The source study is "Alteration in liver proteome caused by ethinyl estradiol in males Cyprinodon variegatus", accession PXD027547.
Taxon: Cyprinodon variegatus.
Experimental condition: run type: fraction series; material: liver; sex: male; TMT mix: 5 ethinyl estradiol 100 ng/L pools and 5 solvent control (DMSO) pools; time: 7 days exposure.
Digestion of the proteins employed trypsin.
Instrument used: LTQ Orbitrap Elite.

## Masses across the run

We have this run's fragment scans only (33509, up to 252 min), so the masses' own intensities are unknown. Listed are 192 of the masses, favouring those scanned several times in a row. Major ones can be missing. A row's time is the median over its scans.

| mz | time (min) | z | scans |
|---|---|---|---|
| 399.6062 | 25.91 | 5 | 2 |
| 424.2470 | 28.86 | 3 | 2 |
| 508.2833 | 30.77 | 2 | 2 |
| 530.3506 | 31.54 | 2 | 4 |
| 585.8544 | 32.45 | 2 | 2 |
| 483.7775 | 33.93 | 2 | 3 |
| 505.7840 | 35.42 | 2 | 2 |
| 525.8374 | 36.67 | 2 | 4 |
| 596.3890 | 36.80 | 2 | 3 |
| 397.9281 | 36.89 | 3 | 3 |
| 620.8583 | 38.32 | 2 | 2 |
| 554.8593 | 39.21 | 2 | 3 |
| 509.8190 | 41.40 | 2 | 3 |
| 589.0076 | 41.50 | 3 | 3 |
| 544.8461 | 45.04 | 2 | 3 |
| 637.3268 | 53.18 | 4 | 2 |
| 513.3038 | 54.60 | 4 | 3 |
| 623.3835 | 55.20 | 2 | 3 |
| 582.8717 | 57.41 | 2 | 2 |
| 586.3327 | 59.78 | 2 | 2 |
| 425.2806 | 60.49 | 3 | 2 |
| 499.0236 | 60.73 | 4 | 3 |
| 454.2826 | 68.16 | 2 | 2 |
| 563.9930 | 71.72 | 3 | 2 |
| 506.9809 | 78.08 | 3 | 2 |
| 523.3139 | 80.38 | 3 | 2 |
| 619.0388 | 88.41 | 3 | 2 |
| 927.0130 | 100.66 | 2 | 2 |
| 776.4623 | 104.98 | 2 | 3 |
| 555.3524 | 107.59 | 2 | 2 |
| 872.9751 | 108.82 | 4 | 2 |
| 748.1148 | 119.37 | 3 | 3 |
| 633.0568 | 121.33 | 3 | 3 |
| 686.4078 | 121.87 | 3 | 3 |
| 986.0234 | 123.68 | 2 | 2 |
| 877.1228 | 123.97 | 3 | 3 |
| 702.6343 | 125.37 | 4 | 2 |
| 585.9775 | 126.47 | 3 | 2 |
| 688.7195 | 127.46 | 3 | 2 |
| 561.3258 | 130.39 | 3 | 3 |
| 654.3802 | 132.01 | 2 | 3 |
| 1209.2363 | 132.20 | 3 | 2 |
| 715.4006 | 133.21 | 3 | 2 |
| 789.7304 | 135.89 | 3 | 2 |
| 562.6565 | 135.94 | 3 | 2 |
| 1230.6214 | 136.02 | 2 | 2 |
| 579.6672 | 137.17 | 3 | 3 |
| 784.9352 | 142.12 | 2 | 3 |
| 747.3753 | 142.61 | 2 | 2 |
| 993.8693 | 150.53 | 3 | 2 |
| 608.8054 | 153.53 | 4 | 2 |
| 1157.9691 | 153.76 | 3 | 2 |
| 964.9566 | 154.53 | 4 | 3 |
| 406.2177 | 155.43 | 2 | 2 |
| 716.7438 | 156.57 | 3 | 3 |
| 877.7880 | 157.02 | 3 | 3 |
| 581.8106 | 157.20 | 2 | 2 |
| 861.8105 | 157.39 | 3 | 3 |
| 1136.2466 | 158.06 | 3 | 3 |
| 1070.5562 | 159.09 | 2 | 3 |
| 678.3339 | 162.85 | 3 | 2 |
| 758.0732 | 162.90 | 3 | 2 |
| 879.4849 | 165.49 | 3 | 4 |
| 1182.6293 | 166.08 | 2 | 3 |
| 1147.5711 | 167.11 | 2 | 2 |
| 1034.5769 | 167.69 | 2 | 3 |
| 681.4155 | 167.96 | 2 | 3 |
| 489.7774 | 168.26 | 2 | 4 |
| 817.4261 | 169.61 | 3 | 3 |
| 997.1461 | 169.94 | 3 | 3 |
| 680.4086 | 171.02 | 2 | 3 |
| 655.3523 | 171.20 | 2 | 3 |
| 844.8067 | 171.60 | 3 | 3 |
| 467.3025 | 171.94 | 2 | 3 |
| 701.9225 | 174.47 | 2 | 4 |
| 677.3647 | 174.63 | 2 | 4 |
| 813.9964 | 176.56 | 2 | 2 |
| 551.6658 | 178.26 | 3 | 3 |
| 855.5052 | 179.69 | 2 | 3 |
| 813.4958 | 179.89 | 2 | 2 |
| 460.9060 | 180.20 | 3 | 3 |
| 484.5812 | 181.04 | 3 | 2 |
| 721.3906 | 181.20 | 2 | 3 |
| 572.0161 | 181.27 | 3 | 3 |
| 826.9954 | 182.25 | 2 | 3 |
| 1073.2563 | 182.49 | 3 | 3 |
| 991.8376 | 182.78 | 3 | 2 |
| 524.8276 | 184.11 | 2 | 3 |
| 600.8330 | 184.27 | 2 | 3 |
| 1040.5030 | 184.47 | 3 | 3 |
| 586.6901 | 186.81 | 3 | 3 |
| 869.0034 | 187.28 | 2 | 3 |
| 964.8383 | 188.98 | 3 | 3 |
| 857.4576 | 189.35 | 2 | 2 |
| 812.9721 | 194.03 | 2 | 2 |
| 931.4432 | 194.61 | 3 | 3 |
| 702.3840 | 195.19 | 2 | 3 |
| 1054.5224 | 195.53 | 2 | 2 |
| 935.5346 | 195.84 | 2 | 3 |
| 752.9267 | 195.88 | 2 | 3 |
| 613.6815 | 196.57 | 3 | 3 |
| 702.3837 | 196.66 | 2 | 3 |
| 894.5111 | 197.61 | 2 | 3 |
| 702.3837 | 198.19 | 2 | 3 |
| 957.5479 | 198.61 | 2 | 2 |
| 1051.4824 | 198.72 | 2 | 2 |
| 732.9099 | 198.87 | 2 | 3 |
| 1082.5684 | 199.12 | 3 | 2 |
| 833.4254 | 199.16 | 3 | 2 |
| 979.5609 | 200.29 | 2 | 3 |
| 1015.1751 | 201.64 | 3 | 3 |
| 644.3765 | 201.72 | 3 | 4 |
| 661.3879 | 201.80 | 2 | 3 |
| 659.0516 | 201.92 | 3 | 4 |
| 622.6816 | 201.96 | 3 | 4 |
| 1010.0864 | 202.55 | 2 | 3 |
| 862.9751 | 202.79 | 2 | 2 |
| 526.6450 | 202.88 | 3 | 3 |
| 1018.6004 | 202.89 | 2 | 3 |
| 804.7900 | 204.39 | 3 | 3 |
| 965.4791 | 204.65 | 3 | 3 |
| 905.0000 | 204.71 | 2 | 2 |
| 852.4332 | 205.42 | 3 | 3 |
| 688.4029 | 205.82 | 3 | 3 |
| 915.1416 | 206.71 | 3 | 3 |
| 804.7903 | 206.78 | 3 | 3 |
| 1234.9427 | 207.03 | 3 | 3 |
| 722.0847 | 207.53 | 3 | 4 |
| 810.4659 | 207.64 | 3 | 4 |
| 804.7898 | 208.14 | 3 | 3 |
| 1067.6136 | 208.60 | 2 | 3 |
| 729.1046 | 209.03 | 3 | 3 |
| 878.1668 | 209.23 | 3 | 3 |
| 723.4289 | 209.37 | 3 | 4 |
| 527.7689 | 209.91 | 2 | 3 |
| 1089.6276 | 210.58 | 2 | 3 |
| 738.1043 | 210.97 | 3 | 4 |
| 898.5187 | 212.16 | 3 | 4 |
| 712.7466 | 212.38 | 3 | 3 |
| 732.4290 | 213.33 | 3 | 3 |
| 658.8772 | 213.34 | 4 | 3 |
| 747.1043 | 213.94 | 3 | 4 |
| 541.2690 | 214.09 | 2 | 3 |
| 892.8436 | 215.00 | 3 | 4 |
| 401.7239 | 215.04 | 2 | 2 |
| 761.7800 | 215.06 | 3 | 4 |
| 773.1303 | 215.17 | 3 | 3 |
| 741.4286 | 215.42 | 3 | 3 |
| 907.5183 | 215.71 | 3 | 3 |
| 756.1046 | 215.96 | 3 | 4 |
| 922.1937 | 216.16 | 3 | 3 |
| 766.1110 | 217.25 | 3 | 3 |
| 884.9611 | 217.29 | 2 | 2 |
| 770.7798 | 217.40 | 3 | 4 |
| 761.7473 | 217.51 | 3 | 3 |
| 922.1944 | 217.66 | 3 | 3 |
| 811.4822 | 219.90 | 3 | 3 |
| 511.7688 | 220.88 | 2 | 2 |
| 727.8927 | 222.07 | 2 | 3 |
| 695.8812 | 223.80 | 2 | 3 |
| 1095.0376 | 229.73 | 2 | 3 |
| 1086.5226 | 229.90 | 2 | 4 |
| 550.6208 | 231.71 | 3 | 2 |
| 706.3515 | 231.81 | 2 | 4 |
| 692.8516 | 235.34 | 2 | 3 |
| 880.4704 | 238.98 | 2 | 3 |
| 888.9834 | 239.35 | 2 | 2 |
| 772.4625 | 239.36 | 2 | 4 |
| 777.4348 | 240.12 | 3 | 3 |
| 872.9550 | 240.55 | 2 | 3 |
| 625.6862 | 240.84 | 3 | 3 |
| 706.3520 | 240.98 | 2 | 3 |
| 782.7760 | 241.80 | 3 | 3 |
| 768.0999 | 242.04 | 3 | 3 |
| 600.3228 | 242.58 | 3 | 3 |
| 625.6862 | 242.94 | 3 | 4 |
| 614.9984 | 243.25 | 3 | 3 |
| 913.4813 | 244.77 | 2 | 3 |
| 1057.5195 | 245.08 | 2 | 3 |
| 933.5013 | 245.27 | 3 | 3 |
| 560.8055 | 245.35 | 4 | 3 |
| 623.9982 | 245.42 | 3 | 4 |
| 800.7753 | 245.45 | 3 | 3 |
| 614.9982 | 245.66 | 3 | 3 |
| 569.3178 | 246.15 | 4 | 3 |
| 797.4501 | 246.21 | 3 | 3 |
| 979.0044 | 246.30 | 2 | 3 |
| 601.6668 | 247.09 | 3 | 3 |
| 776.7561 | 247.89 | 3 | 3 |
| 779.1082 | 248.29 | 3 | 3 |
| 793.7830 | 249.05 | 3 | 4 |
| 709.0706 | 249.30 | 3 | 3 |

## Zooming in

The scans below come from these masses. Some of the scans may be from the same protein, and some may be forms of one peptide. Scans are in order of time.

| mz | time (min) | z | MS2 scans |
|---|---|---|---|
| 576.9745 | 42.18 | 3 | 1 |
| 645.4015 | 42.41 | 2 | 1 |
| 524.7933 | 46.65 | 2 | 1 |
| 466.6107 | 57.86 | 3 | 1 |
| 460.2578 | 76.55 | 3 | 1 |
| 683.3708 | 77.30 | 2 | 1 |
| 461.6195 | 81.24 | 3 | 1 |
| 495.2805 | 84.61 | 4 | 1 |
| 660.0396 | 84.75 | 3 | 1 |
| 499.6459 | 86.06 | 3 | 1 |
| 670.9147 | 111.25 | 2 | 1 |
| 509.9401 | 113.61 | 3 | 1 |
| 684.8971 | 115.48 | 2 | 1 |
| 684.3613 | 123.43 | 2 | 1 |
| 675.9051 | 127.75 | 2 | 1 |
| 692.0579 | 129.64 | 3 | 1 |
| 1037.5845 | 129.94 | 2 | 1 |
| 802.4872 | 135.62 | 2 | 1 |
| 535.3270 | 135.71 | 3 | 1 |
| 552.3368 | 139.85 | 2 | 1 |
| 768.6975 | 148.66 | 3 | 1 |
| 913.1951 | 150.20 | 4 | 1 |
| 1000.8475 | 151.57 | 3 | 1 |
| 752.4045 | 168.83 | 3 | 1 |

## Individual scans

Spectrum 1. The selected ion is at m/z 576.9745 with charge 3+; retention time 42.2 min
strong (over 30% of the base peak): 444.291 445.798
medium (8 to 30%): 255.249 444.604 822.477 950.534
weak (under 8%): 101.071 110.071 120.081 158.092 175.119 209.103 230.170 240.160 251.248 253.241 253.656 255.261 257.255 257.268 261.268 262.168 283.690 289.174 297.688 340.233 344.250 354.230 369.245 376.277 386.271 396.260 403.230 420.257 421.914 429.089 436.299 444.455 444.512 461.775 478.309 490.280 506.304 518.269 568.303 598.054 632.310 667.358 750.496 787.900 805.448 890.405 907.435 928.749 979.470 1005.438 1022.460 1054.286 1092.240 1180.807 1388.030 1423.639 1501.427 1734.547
Best candidate: (+229.16)-RHAIDQFNQQSR
ID confidence: 99%
Peak identities:
101.07 → imm. Q
110.07 → imm. H
120.08 → imm. F
158.09 → y1-NH3
175.12 → y1
230.17 → whole tag
253.66 → b2-NH3++
262.17 → b2++
289.17 → b3-NH3++
297.69 → b3++
354.23 → b4++
386.27 → b1
403.23 → b5-NH3++
506.30 → b2-NH3
518.27 → y4
632.31 → y5
805.45 → b5-NH3
822.48 → b5
890.41 → y7-NH3
907.44 → y7
950.53 → b6
1005.44 → y8-NH3
1022.46 → y8

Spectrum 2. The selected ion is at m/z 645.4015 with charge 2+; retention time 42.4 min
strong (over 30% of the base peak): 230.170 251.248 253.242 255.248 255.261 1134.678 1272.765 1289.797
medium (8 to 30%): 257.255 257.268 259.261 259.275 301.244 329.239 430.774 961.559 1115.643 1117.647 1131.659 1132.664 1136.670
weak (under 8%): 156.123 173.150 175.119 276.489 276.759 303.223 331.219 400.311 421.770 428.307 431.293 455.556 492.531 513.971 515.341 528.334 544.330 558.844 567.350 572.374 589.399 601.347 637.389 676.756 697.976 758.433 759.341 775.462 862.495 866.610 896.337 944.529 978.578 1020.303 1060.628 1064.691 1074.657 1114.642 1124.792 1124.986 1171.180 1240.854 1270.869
Best candidate: (+229.16)-VVSGEGK(+229.16)R
ID confidence: 90%
Peak identities:
175.12 → y1
230.17 → whole tag
301.24 → a1
329.24 → b1
400.31 → a2
428.31 → b2
515.34 → b3
572.37 → y3-NH3
589.40 → y3
775.46 → y5
862.50 → y6
944.53 → y7-NH3
961.56 → y7
1289.80 → precursor

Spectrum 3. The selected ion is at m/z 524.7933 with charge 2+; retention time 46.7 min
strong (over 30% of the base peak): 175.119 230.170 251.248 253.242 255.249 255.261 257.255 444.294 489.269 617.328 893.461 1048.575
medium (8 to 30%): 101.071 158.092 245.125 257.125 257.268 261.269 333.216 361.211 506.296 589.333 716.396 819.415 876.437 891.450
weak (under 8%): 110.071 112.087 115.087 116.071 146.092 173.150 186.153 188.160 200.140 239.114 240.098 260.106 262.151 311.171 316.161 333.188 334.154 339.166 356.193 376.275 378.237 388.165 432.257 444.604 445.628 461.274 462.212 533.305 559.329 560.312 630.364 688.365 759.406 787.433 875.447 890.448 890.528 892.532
Best candidate: (+229.16)-MQQVASR
ID confidence: 90%
Peak identities:
101.07 → imm. Q
112.09 → imm. R-NH3
158.09 → y1-NH3
175.12 → y1
230.17 → whole tag
245.13 → y2-NH3
262.15 → y2
316.16 → y3-NH3
333.19 → y3
333.22 → a1
356.19 → int. QQV
361.21 → b1
432.26 → y4
461.27 → a2
489.27 → b2
560.31 → y5
589.33 → a3
617.33 → b3
716.40 → b4
787.43 → b5
1048.58 → precursor

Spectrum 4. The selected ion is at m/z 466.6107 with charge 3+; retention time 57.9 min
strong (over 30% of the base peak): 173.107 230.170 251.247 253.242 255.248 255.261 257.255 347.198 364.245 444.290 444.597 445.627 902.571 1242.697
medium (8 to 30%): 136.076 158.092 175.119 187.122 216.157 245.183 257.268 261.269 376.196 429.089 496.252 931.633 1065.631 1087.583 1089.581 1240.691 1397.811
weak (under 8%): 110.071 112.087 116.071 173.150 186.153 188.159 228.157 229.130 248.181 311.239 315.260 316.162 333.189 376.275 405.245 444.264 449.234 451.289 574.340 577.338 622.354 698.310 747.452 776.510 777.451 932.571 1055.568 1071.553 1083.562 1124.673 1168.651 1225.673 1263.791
Best candidate: (+229.16)-LK(+229.16)SDYSAR
ID confidence: 90%
Peak identities:
112.09 → imm. R-NH3
136.08 → imm. Y
158.09 → y1-NH3
175.12 → y1
229.13 → y2-NH3
230.17 → whole tag
315.26 → a1
316.16 → y3-NH3
333.19 → y3
496.25 → y4
698.31 → y6
902.57 → b4
1055.57 → y7
1065.63 → b5
1397.81 → precursor

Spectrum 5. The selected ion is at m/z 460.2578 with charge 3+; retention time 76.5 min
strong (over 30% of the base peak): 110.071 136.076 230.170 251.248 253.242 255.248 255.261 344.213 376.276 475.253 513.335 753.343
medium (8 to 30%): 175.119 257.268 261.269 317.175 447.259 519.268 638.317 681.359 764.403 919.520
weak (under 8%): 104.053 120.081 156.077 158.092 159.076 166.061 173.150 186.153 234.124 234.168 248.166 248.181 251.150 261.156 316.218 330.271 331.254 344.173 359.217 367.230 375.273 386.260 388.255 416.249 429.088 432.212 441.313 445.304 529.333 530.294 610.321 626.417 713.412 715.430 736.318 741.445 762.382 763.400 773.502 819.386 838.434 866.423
Best candidate: (+229.16)-NMYDLHK(+229.16)
ID confidence: 90%
Peak identities:
104.05 → imm. M
110.07 → imm. H
136.08 → imm. Y
230.17 → whole tag
251.15 → int. LH
316.22 → a1
344.21 → b1
376.28 → y1
447.26 → a2
475.25 → b2
513.34 → y2
610.32 → a3
626.42 → y3
638.32 → b3
736.32 → b4-NH3
741.45 → y4
753.34 → b4
838.43 → a5
866.42 → b5

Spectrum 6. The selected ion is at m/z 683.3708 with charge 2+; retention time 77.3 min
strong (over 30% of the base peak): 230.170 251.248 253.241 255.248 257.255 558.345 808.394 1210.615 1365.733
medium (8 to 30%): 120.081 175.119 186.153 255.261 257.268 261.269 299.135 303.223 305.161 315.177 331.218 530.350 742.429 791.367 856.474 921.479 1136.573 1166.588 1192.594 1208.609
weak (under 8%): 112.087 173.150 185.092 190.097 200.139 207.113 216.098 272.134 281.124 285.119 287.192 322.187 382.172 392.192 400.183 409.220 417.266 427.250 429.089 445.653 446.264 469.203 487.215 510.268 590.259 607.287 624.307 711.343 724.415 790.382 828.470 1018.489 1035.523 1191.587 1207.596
Best candidate: (+229.16)-TNLPSNTSFR
ID confidence: 99%
Peak identities:
112.09 → imm. R-NH3
120.08 → imm. F
175.12 → y1
230.17 → whole tag
281.12 → int. PSN-H2O
299.14 → int. PSN
303.22 → a1
305.16 → y2-NH3
322.19 → y2
331.22 → b1
392.19 → y3-NH3
400.18 → int. PSNT
409.22 → y3
417.27 → a2
427.25 → b2-H2O
487.22 → int. PSNTS
510.27 → y4
530.35 → a3
558.35 → b3
607.29 → y5-NH3
624.31 → y5
711.34 → y6
724.42 → b5-H2O
742.43 → b5
790.38 → y7-H2O
791.37 → y7-NH3
808.39 → y7
856.47 → b6
921.48 → y8
1018.49 → y9-NH3
1035.52 → y9
1365.73 → precursor

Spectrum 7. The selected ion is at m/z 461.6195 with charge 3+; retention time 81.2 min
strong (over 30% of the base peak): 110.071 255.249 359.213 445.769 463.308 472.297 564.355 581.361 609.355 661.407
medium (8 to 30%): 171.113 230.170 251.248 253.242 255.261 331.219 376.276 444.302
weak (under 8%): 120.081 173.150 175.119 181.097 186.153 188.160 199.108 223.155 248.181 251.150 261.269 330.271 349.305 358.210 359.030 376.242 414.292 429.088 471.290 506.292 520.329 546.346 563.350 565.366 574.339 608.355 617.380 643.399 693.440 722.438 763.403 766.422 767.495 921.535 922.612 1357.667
Best candidate: (+229.16)-ELHIPTSK(+229.16)
ID confidence: 98%
Peak identities:
110.07 → imm. H
171.11 → int. PT-CO
181.10 → int. PT-H2O
199.11 → int. PT
223.16 → y2-H2O++
230.17 → whole tag
251.15 → int. LH
331.22 → a1
359.21 → b1
376.28 → y1
444.30 → a2
463.31 → y2
472.30 → b2
546.35 → y3-H2O
564.36 → y3
581.36 → a3
609.36 → b3
643.40 → y4-H2O
661.41 → y4
722.44 → b4

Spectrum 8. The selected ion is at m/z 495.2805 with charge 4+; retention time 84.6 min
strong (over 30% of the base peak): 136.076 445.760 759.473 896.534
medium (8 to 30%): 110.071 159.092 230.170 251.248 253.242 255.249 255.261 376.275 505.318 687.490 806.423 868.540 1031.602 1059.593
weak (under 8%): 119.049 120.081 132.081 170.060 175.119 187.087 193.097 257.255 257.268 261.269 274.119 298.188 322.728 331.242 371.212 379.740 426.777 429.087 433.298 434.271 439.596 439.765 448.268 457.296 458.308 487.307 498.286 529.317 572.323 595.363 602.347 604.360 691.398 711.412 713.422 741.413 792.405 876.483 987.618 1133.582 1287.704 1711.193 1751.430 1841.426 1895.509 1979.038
Best candidate: (+229.16)-GK(+229.16)DHYIDWEK(+229.16)
ID confidence: 99%
Peak identities:
110.07 → imm. H
136.08 → imm. Y
159.09 → imm. W
230.17 → whole tag
322.73 → b2++
376.28 → y1
439.77 → b4-H2O++
487.31 → y2-H2O
505.32 → y2
691.40 → y3
759.47 → b3
806.42 → y4
868.54 → a4
896.53 → b4
1031.60 → a5
1059.59 → b5
1287.70 → b7

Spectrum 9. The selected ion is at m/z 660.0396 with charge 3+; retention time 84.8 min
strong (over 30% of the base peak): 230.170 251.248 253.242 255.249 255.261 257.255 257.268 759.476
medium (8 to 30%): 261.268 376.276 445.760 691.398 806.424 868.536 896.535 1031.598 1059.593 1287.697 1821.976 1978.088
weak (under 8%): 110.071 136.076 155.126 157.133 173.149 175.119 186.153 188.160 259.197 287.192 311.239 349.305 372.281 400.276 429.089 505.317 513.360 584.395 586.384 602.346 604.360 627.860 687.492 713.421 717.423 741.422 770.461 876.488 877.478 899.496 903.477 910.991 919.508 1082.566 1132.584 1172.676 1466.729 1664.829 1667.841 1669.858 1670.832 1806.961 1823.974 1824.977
The same neutral mass as scan 8, at another charge and at about the same time. The peaks in common include scan 8's b3, b4, b5, b7, y1, y2, y3 and y4.
Best candidate: (+229.16)-GK(+229.16)DHYIDWEK(+229.16)
ID confidence: 99%
Peak identities:
110.07 → imm. H
136.08 → imm. Y
230.17 → whole tag
259.20 → a1
287.19 → b1
376.28 → y1
505.32 → y2
691.40 → y3
759.48 → b3
806.42 → y4
868.54 → a4
896.54 → b4
919.51 → y5
1031.60 → a5
1059.59 → b5
1082.57 → y6
1172.68 → b6
1287.70 → b7
1978.09 → precursor

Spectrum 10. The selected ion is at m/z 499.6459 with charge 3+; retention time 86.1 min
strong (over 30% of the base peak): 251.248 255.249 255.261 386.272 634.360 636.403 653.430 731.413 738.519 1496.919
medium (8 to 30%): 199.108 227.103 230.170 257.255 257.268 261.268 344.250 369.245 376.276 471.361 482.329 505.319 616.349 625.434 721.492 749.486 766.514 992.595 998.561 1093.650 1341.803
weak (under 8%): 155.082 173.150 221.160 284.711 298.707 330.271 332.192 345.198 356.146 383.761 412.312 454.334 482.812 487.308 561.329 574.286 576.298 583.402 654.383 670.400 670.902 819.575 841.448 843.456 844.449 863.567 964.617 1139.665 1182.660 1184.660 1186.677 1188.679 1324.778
Best candidate: (+229.16)-RIPGLPEEK(+229.16)
ID confidence: 99%
Peak identities:
230.17 → whole tag
298.71 → b3++
356.15 → int. PEE
376.28 → y1
383.76 → b5++
386.27 → b1
471.36 → a2
482.33 → b2-NH3
487.31 → y2-H2O
505.32 → y2
561.33 → b8++
616.35 → y3-H2O
625.43 → a4
634.36 → y3
636.40 → b4-NH3
653.43 → b4
731.41 → y4
738.52 → a5
749.49 → b5-NH3
766.51 → b5
863.57 → b6
1093.65 → y8-H2O
1496.92 → precursor

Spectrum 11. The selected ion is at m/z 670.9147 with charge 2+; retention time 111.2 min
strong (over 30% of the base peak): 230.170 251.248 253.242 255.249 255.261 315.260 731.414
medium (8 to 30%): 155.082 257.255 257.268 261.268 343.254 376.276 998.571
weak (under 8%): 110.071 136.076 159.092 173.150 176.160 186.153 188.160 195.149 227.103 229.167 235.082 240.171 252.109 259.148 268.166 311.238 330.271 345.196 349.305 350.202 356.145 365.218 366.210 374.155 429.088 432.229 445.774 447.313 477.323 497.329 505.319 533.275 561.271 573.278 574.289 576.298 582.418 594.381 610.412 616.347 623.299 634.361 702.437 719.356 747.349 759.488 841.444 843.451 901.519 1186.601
Against scan 10, this peptide measures about 156.10 Da lighter. Recurring here: that scan's y1, y2, y3 and y4. Moved by the same mass: scan 10's b4 to 497.33 (b3 here), b5 to 610.41 (b4 here).
Best candidate: (+229.16)-IPGLPEEK(+229.16)
ID confidence: 99%
Peak identities:
230.17 → whole tag
268.17 → int. PGL
315.26 → a1
343.25 → b1
356.15 → int. PEE
365.22 → int. PGLP
366.21 → y4++
376.28 → y1
497.33 → b3
505.32 → y2
582.42 → a4
610.41 → b4
616.35 → y3-H2O
623.30 → int. PGLPEE
634.36 → y3
731.41 → y4
901.52 → y6
998.57 → y7

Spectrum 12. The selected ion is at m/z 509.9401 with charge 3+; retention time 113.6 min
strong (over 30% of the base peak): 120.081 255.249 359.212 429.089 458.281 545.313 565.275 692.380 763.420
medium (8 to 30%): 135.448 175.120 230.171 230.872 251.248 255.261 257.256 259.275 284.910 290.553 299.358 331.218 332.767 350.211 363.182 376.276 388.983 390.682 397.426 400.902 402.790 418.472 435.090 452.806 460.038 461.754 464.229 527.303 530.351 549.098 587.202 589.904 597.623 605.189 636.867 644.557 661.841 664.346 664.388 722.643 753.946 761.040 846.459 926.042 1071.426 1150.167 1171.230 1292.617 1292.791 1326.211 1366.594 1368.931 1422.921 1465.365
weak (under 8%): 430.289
Best candidate: (+229.16)-EVSFATVTTGMR
ID confidence: 99%
Peak identities:
120.08 → imm. F
175.12 → y1
230.17 → whole tag
331.22 → a1
359.21 → b1
363.18 → y3
430.29 → a2
458.28 → b2
464.23 → y4
527.30 → b3-H2O
545.31 → b3
565.28 → y5
664.35 → y6
664.39 → a4
692.38 → b4
763.42 → b5
846.46 → b6-H2O

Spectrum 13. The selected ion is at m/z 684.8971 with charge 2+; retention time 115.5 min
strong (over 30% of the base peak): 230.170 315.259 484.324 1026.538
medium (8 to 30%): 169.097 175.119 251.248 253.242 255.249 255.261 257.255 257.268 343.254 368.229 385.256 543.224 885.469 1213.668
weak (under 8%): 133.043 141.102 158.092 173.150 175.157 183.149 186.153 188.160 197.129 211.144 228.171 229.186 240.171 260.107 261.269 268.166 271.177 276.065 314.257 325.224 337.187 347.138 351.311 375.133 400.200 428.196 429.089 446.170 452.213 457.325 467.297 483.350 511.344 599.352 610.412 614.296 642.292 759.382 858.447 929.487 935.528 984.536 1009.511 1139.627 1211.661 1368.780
Best candidate: (+229.16)-IPAVC(+57.02)DVPLR
ID confidence: 99%
Peak identities:
133.04 → imm. C(cam)
158.09 → y1-NH3
175.12 → y1
230.17 → whole tag
268.17 → int. PAV
271.18 → y2-NH3
315.26 → a1
343.25 → b1
368.23 → y3-NH3
375.13 → int. VC(+57.02)D
385.26 → y3
428.20 → int. PAVC(+57.02)
446.17 → int. AVC(+57.02)D
467.30 → y4-NH3
483.35 → a3
484.32 → y4
511.34 → b3
543.22 → int. PAVC(+57.02)D
599.35 → y5
610.41 → b4
642.29 → int. PAVC(+57.02)DV
759.38 → y6
858.45 → y7
885.47 → b6
929.49 → y8
984.54 → b7
1009.51 → y9-NH3
1026.54 → y9
1368.78 → precursor

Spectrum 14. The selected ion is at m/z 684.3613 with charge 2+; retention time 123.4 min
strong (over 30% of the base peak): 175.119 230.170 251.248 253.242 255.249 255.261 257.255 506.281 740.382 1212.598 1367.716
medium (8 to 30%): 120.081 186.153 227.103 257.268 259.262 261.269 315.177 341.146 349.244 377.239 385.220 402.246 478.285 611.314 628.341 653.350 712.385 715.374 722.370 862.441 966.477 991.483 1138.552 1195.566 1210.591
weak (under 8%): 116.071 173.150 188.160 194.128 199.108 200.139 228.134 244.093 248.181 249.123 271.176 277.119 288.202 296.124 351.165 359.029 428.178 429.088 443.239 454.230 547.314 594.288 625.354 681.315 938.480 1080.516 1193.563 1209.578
Best candidate: (+229.16)-FEFSPENLR
ID confidence: 99%
Peak identities:
120.08 → imm. F
175.12 → y1
230.17 → whole tag
271.18 → y2-NH3
288.20 → y2
341.15 → int. PEN
349.24 → a1
377.24 → b1
385.22 → y3-NH3
402.25 → y3
428.18 → int. SPEN
454.23 → int. PENL
478.29 → a2
506.28 → b2
611.31 → y5-NH3
625.35 → a3
628.34 → y5
653.35 → b3
712.39 → a4
715.37 → y6
722.37 → b4-H2O
740.38 → b4
862.44 → y7
938.48 → a6
966.48 → b6
991.48 → y8
1080.52 → b7
1367.72 → precursor

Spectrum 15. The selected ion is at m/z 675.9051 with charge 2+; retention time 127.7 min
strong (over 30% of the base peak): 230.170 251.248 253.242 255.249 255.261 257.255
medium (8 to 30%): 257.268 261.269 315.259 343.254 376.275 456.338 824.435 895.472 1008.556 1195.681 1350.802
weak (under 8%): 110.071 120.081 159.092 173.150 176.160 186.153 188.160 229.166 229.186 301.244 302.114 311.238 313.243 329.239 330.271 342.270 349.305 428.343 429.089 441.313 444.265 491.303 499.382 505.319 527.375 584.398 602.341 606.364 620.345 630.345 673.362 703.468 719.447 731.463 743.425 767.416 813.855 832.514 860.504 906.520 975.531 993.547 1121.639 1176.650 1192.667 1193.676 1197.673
Best candidate: (+229.16)-LLAGFEDK(+229.16)
ID confidence: 99%
Peak identities:
120.08 → imm. F
230.17 → whole tag
315.26 → a1
343.25 → b1
376.28 → y1
428.34 → a2
456.34 → b2
491.30 → y2
499.38 → a3
527.38 → b3
584.40 → b4
620.35 → y3
703.47 → a5
731.46 → b5
767.42 → y4
824.44 → y5
832.51 → a6
860.50 → b6
895.47 → y6
975.53 → b7
1008.56 → y7
1350.80 → precursor
Probably co-isolated: (+229.16)-VDWLTEK(+229.16) [z=2] - b2 444.27, y2 505.32, y3 606.36, b3 630.35, y4 719.45, b4 743.43

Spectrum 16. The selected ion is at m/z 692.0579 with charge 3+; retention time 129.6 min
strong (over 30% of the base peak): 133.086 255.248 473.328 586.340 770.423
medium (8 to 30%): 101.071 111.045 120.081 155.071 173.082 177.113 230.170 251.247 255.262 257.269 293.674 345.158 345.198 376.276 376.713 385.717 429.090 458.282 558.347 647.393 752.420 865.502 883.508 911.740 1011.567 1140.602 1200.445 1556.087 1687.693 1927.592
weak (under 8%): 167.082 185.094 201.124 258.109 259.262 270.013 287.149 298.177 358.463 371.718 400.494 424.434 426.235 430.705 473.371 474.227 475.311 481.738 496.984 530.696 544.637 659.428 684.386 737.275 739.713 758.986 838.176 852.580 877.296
Best candidate: (+229.16)-DIQPSLQEFQSVPK(+229.16)
ID confidence: 99%
Peak identities:
101.07 → imm. Q
120.08 → imm. F
230.17 → whole tag
298.18 → int. PSL
345.20 → b1
376.28 → y1
426.24 → int. IQPS
458.28 → b2
473.33 → y2
558.35 → a3
586.34 → b3
659.43 → y4
752.42 → b5-H2O
770.42 → b5
883.51 → b6
1011.57 → b7
1140.60 → b8

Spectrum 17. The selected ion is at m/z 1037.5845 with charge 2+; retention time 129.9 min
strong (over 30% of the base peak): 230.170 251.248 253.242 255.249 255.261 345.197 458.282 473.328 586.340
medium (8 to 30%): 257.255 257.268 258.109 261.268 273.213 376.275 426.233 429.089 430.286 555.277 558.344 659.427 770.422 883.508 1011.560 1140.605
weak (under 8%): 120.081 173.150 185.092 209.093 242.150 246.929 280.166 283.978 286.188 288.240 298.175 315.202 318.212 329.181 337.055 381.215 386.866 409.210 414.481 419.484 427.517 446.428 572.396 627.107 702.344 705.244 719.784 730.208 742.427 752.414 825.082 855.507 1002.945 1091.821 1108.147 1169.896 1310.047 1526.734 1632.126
Same neutral mass as scan 16, in a different charge state and at about the same time. Recurring here: scan 16's b3, b5, b6, b7, b8, y1, y2 and y4.
Best candidate: (+229.16)-DIQPSLQEFQSVPK(+229.16)
ID confidence: 99%
Peak identities:
120.08 → imm. F
185.09 → int. PS
230.17 → whole tag
242.15 → int. IQ
258.11 → int. QE
280.17 → int. PSL-H2O
298.18 → int. PSL
329.18 → int. SLQ
345.20 → b1
376.28 → y1
426.23 → int. IQPS
430.29 → a2
458.28 → b2
473.33 → y2
555.28 → int. PSLQE
558.34 → a3
572.40 → y3
586.34 → b3
659.43 → y4
702.34 → int. PSLQEF
742.43 → a5
752.41 → b5-H2O
770.42 → b5
855.51 → a6
883.51 → b6
1011.56 → b7
1140.61 → b8

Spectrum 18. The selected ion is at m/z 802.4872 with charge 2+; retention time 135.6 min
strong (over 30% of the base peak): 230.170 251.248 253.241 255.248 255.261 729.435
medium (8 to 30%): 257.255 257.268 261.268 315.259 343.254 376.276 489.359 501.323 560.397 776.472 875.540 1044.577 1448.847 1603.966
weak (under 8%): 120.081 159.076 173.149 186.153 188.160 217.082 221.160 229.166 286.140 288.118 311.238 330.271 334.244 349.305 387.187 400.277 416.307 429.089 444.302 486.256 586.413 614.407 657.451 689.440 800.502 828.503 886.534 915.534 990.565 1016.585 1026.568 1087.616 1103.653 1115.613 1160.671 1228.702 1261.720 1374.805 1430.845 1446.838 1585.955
Best candidate: (+229.16)-ITGLDVSEALK(+229.16)
ID confidence: 99%
Peak identities:
230.17 → whole tag
286.14 → int. GLD
288.12 → int. SEA
315.26 → a1
343.25 → b1
376.28 → y1
387.19 → int. TGLD
416.31 → a2
444.30 → b2
489.36 → y2
501.32 → b3
560.40 → y3
586.41 → a4
614.41 → b4
689.44 → y4
729.44 → b5
776.47 → y5
800.50 → a6
828.50 → b6
875.54 → y6
915.53 → b7
990.57 → y7
1016.59 → a8
1026.57 → b8-H2O
1044.58 → b8
1087.62 → a9
1103.65 → y8
1115.61 → b9
1160.67 → y9
1228.70 → b10
1261.72 → y10
1603.97 → precursor

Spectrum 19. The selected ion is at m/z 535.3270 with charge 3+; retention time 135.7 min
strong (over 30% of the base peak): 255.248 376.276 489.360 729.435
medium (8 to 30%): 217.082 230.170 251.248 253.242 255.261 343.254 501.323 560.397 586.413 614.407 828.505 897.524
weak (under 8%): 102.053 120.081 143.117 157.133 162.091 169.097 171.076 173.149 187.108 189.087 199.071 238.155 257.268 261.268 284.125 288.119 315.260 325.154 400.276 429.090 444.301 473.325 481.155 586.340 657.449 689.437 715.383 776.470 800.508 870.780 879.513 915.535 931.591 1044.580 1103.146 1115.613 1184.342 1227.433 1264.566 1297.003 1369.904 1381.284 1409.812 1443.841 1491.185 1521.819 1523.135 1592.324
Same neutral mass as scan 18, at another charge and at about the same time. The peaks in common include that scan's b7, b8, b9, y1, y2, y3, y4 and y5.
Best candidate: (+229.16)-ITGLDVSEALK(+229.16)
ID confidence: 99%
Peak identities:
169.10 → int. VS-H2O
187.11 → int. VS
189.09 → int. SE-CO
199.07 → int. SE-H2O
217.08 → int. SE
230.17 → whole tag
288.12 → int. SEA
315.26 → a1
343.25 → b1
376.28 → y1
444.30 → b2
473.33 → a3
489.36 → y2
501.32 → b3
560.40 → y3
586.41 → a4
614.41 → b4
689.44 → y4
729.44 → b5
776.47 → y5
800.51 → a6
828.51 → b6
897.52 → b7-H2O
915.54 → b7
1044.58 → b8
1115.61 → b9

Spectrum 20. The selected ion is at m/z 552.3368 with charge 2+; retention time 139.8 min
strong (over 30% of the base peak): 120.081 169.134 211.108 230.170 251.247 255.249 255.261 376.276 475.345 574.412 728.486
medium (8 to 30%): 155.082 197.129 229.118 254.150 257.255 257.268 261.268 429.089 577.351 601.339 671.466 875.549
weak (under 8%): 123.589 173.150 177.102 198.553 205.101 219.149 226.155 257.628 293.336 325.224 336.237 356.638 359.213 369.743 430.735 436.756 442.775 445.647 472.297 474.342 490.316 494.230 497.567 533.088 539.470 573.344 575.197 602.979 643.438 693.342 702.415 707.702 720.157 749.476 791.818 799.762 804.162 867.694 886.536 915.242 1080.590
Best candidate: (+42.01)-SVFGPVVK(+229.16)
ID confidence: 99%
Peak identities:
120.08 → imm. F
155.08 → int. GP
169.13 → int. PV-CO
197.13 → int. PV
211.11 → b2-H2O
229.12 → b2
230.17 → whole tag
254.15 → int. GPV
336.24 → y4++
376.28 → y1
475.35 → y2
574.41 → y3
671.47 → y4
728.49 → y5
875.55 → y6

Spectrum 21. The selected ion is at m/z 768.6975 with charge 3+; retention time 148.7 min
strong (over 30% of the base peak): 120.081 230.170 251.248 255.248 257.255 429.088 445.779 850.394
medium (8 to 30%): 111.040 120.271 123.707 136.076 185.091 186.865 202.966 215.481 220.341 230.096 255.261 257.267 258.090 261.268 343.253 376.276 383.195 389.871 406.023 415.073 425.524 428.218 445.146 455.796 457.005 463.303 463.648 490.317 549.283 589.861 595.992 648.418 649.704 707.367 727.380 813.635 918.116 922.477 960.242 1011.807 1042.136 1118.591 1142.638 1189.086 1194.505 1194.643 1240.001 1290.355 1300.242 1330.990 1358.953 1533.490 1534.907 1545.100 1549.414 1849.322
Best candidate: (+229.16)-DFGWDPC(+57.02)FQPDGYNK(+229.16)
ID confidence: 90%
Peak identities:
120.08 → imm. F
136.08 → imm. Y
230.17 → whole tag
376.28 → y1
490.32 → y2
549.28 → b3
850.39 → b5
922.48 → y6

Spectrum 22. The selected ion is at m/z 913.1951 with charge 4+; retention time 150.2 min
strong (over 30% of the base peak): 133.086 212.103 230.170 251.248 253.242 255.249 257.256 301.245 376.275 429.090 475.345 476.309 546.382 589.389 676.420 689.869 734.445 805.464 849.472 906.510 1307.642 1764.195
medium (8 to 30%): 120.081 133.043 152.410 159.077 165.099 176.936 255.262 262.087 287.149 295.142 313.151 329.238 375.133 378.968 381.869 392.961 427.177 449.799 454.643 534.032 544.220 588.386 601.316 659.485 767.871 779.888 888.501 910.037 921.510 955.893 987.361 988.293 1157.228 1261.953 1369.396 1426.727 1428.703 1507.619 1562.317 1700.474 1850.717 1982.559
Best candidate: (+229.16)-VFISETC(+57.02)TGTVPNTC(+57.02)PSAASFGTDAN(+0.98)GMAVK(+229.16)
ID confidence: 90%
Peak identities:
120.08 → imm. F
133.04 → imm. C(cam)
230.17 → whole tag
295.14 → int. PNT-H2O
301.25 → a1
313.15 → int. PNT
329.24 → b1
375.13 → int. AN(+0.98)GM
376.28 → y1
475.35 → y2
476.31 → b2
546.38 → y3
589.39 → b3
676.42 → b4
734.45 → y5
805.46 → b5
849.47 → y6
888.50 → b6-H2O
906.51 → b6
1307.64 → b10-H2O

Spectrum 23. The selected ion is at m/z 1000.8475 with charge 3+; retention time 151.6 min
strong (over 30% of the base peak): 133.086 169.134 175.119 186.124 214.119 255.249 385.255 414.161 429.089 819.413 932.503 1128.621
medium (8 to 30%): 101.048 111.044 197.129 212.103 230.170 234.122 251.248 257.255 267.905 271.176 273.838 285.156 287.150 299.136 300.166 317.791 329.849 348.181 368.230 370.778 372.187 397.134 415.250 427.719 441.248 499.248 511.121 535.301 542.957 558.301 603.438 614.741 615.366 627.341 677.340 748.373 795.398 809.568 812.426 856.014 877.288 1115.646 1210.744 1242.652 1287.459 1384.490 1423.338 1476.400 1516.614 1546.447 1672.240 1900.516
Best candidate: NVASLGGNVVSAYPNSDLNPVLAAGSC(+57.02)VVR
ID confidence: 90%
Peak identities:
175.12 → y1
186.12 → a2
214.12 → b2
285.16 → b3
299.14 → int. PNS
372.19 → b4
414.16 → int. PNSD
677.34 → y6
748.37 → y7
795.40 → b9-NH3
812.43 → b9
819.41 → y8
932.50 → y9
1128.62 → y11
1242.65 → y12

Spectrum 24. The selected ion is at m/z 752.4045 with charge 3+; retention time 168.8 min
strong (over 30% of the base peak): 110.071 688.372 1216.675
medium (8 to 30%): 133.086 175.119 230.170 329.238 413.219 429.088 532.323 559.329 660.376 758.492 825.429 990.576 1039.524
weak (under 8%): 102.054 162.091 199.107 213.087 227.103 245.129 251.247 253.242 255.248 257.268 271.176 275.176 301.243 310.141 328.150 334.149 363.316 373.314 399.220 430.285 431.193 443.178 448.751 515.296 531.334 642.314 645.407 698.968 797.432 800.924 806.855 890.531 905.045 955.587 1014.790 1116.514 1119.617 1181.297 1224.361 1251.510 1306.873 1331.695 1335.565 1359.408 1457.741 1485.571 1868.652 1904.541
Best candidate: (+229.16)-VTEEHVDPETMLLPFLR
ID confidence: 99%
Peak identities:
102.05 → imm. E
110.07 → imm. H
175.12 → y1
199.11 → int. PE-CO
213.09 → int. DP
227.10 → int. PE
230.17 → whole tag
245.13 → int. PF
271.18 → y2-NH3
301.24 → a1
310.14 → int. PET-H2O
328.15 → int. PET
329.24 → b1
413.22 → b5++
430.29 → b2
443.18 → int. DPET
515.30 → y4-NH3
531.33 → a3
532.32 → y4
559.33 → b3
645.41 → y5
660.38 → a4
688.37 → b4
758.49 → y6
797.43 → a5
825.43 → b5
990.58 → y8
1039.52 → b7
1119.62 → y9
1216.68 → y10
1331.70 → y11

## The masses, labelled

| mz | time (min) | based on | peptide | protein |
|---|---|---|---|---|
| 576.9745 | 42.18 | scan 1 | (+229.16)-RHAIDQFNQQSR | Aldehyde oxidase 6 (A0A3Q2DJQ9) |
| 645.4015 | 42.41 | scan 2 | (+229.16)-VVSGEGK(+229.16)R | Aldehyde oxidase 6 (A0A3Q2DJQ9) |
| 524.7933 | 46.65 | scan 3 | (+229.16)-MQQVASR | Aldehyde oxidase 6 (A0A3Q2DJQ9) |
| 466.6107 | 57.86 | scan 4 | (+229.16)-LK(+229.16)SDYSAR | Aldehyde oxidase 6 (A0A3Q2DJQ9) |
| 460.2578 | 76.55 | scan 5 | (+229.16)-NMYDLHK(+229.16) | EIF3F |
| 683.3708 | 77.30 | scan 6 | (+229.16)-TNLPSNTSFR | Aldehyde oxidase 6 (A0A3Q2DJQ9) |
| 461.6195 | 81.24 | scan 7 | (+229.16)-ELHIPTSK(+229.16) | Aldehyde oxidase 6 (A0A3Q2DJQ9) |
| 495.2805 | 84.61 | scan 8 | (+229.16)-GK(+229.16)DHYIDWEK(+229.16) | Aldehyde oxidase 6 (A0A3Q2DJQ9) |
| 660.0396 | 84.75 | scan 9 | (+229.16)-GK(+229.16)DHYIDWEK(+229.16) | Aldehyde oxidase 6 (A0A3Q2DJQ9) |
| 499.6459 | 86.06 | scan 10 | (+229.16)-RIPGLPEEK(+229.16) | Aldehyde oxidase 6 (A0A3Q2DJQ9) |
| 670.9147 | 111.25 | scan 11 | (+229.16)-IPGLPEEK(+229.16) | Aldehyde oxidase 6 (A0A3Q2DJQ9) |
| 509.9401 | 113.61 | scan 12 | (+229.16)-EVSFATVTTGMR | Aldehyde oxidase 6 (A0A3Q2DJQ9) |
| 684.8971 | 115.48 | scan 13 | (+229.16)-IPAVC(+57.02)DVPLR | Aldehyde oxidase 6 (A0A3Q2DJQ9) |
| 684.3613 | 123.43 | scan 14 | (+229.16)-FEFSPENLR | Aldehyde oxidase 6 (A0A3Q2DJQ9) |
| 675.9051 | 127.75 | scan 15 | (+229.16)-LLAGFEDK(+229.16) | ITPA |
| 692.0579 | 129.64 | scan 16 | (+229.16)-DIQPSLQEFQSVPK(+229.16) | Aldehyde oxidase 6 (A0A3Q2DJQ9) |
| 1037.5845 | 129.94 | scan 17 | (+229.16)-DIQPSLQEFQSVPK(+229.16) | Aldehyde oxidase 6 (A0A3Q2DJQ9) |
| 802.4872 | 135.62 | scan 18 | (+229.16)-ITGLDVSEALK(+229.16) | Aldehyde oxidase 6 (A0A3Q2DJQ9) |
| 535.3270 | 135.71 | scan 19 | (+229.16)-ITGLDVSEALK(+229.16) | Aldehyde oxidase 6 (A0A3Q2DJQ9) |
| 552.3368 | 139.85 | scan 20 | (+42.01)-SVFGPVVK(+229.16) | EIF3F |
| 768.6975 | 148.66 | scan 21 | (+229.16)-DFGWDPC(+57.02)FQPDGYNK(+229.16) | ITPA |
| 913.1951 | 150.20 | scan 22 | (+229.16)-VFISETC(+57.02)TGTVPNTC(+57.02)PSAASFGTDAN(+0.98)GMAVK(+229.16) | Aldehyde oxidase 6 (A0A3Q2DJQ9) |
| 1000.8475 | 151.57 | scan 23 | NVASLGGNVVSAYPNSDLNPVLAAGSC(+57.02)VVR | Aldehyde oxidase 6 (A0A3Q2DJQ9) |
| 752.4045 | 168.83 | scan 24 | (+229.16)-VTEEHVDPETMLLPFLR | Aldehyde oxidase 6 (A0A3Q2DJQ9) |

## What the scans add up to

- Scans 1, 2, 3, 4, 6, 7, 8, 9, 10, 11, 12, 13, 14, 16, 17, 18, 19, 22, 23 and 24: 17 peptides of Aldehyde oxidase 6 (A0A3Q2DJQ9). These scans cover residues 19-35, 321-329, 350-387, 434-445, 553-566, 618-628, 906-915, 960-968, 976-995, 1049-1094, 1138-1147 and 1232-1241 of its 1332 residues.
- Scans 5 and 20: 2 peptides of Eukaryotic translation initiation factor 3 subunit F (EIF3F, A0A3Q2CT73). These scans cover residues 2-9 and 71-77 of its 273 residues.
- Scans 15 and 21: 2 peptides of Inosine triphosphate pyrophosphatase (ITPA, A0A3Q2CCM0). These scans cover residues 103-110 and 147-161 of its 209 residues.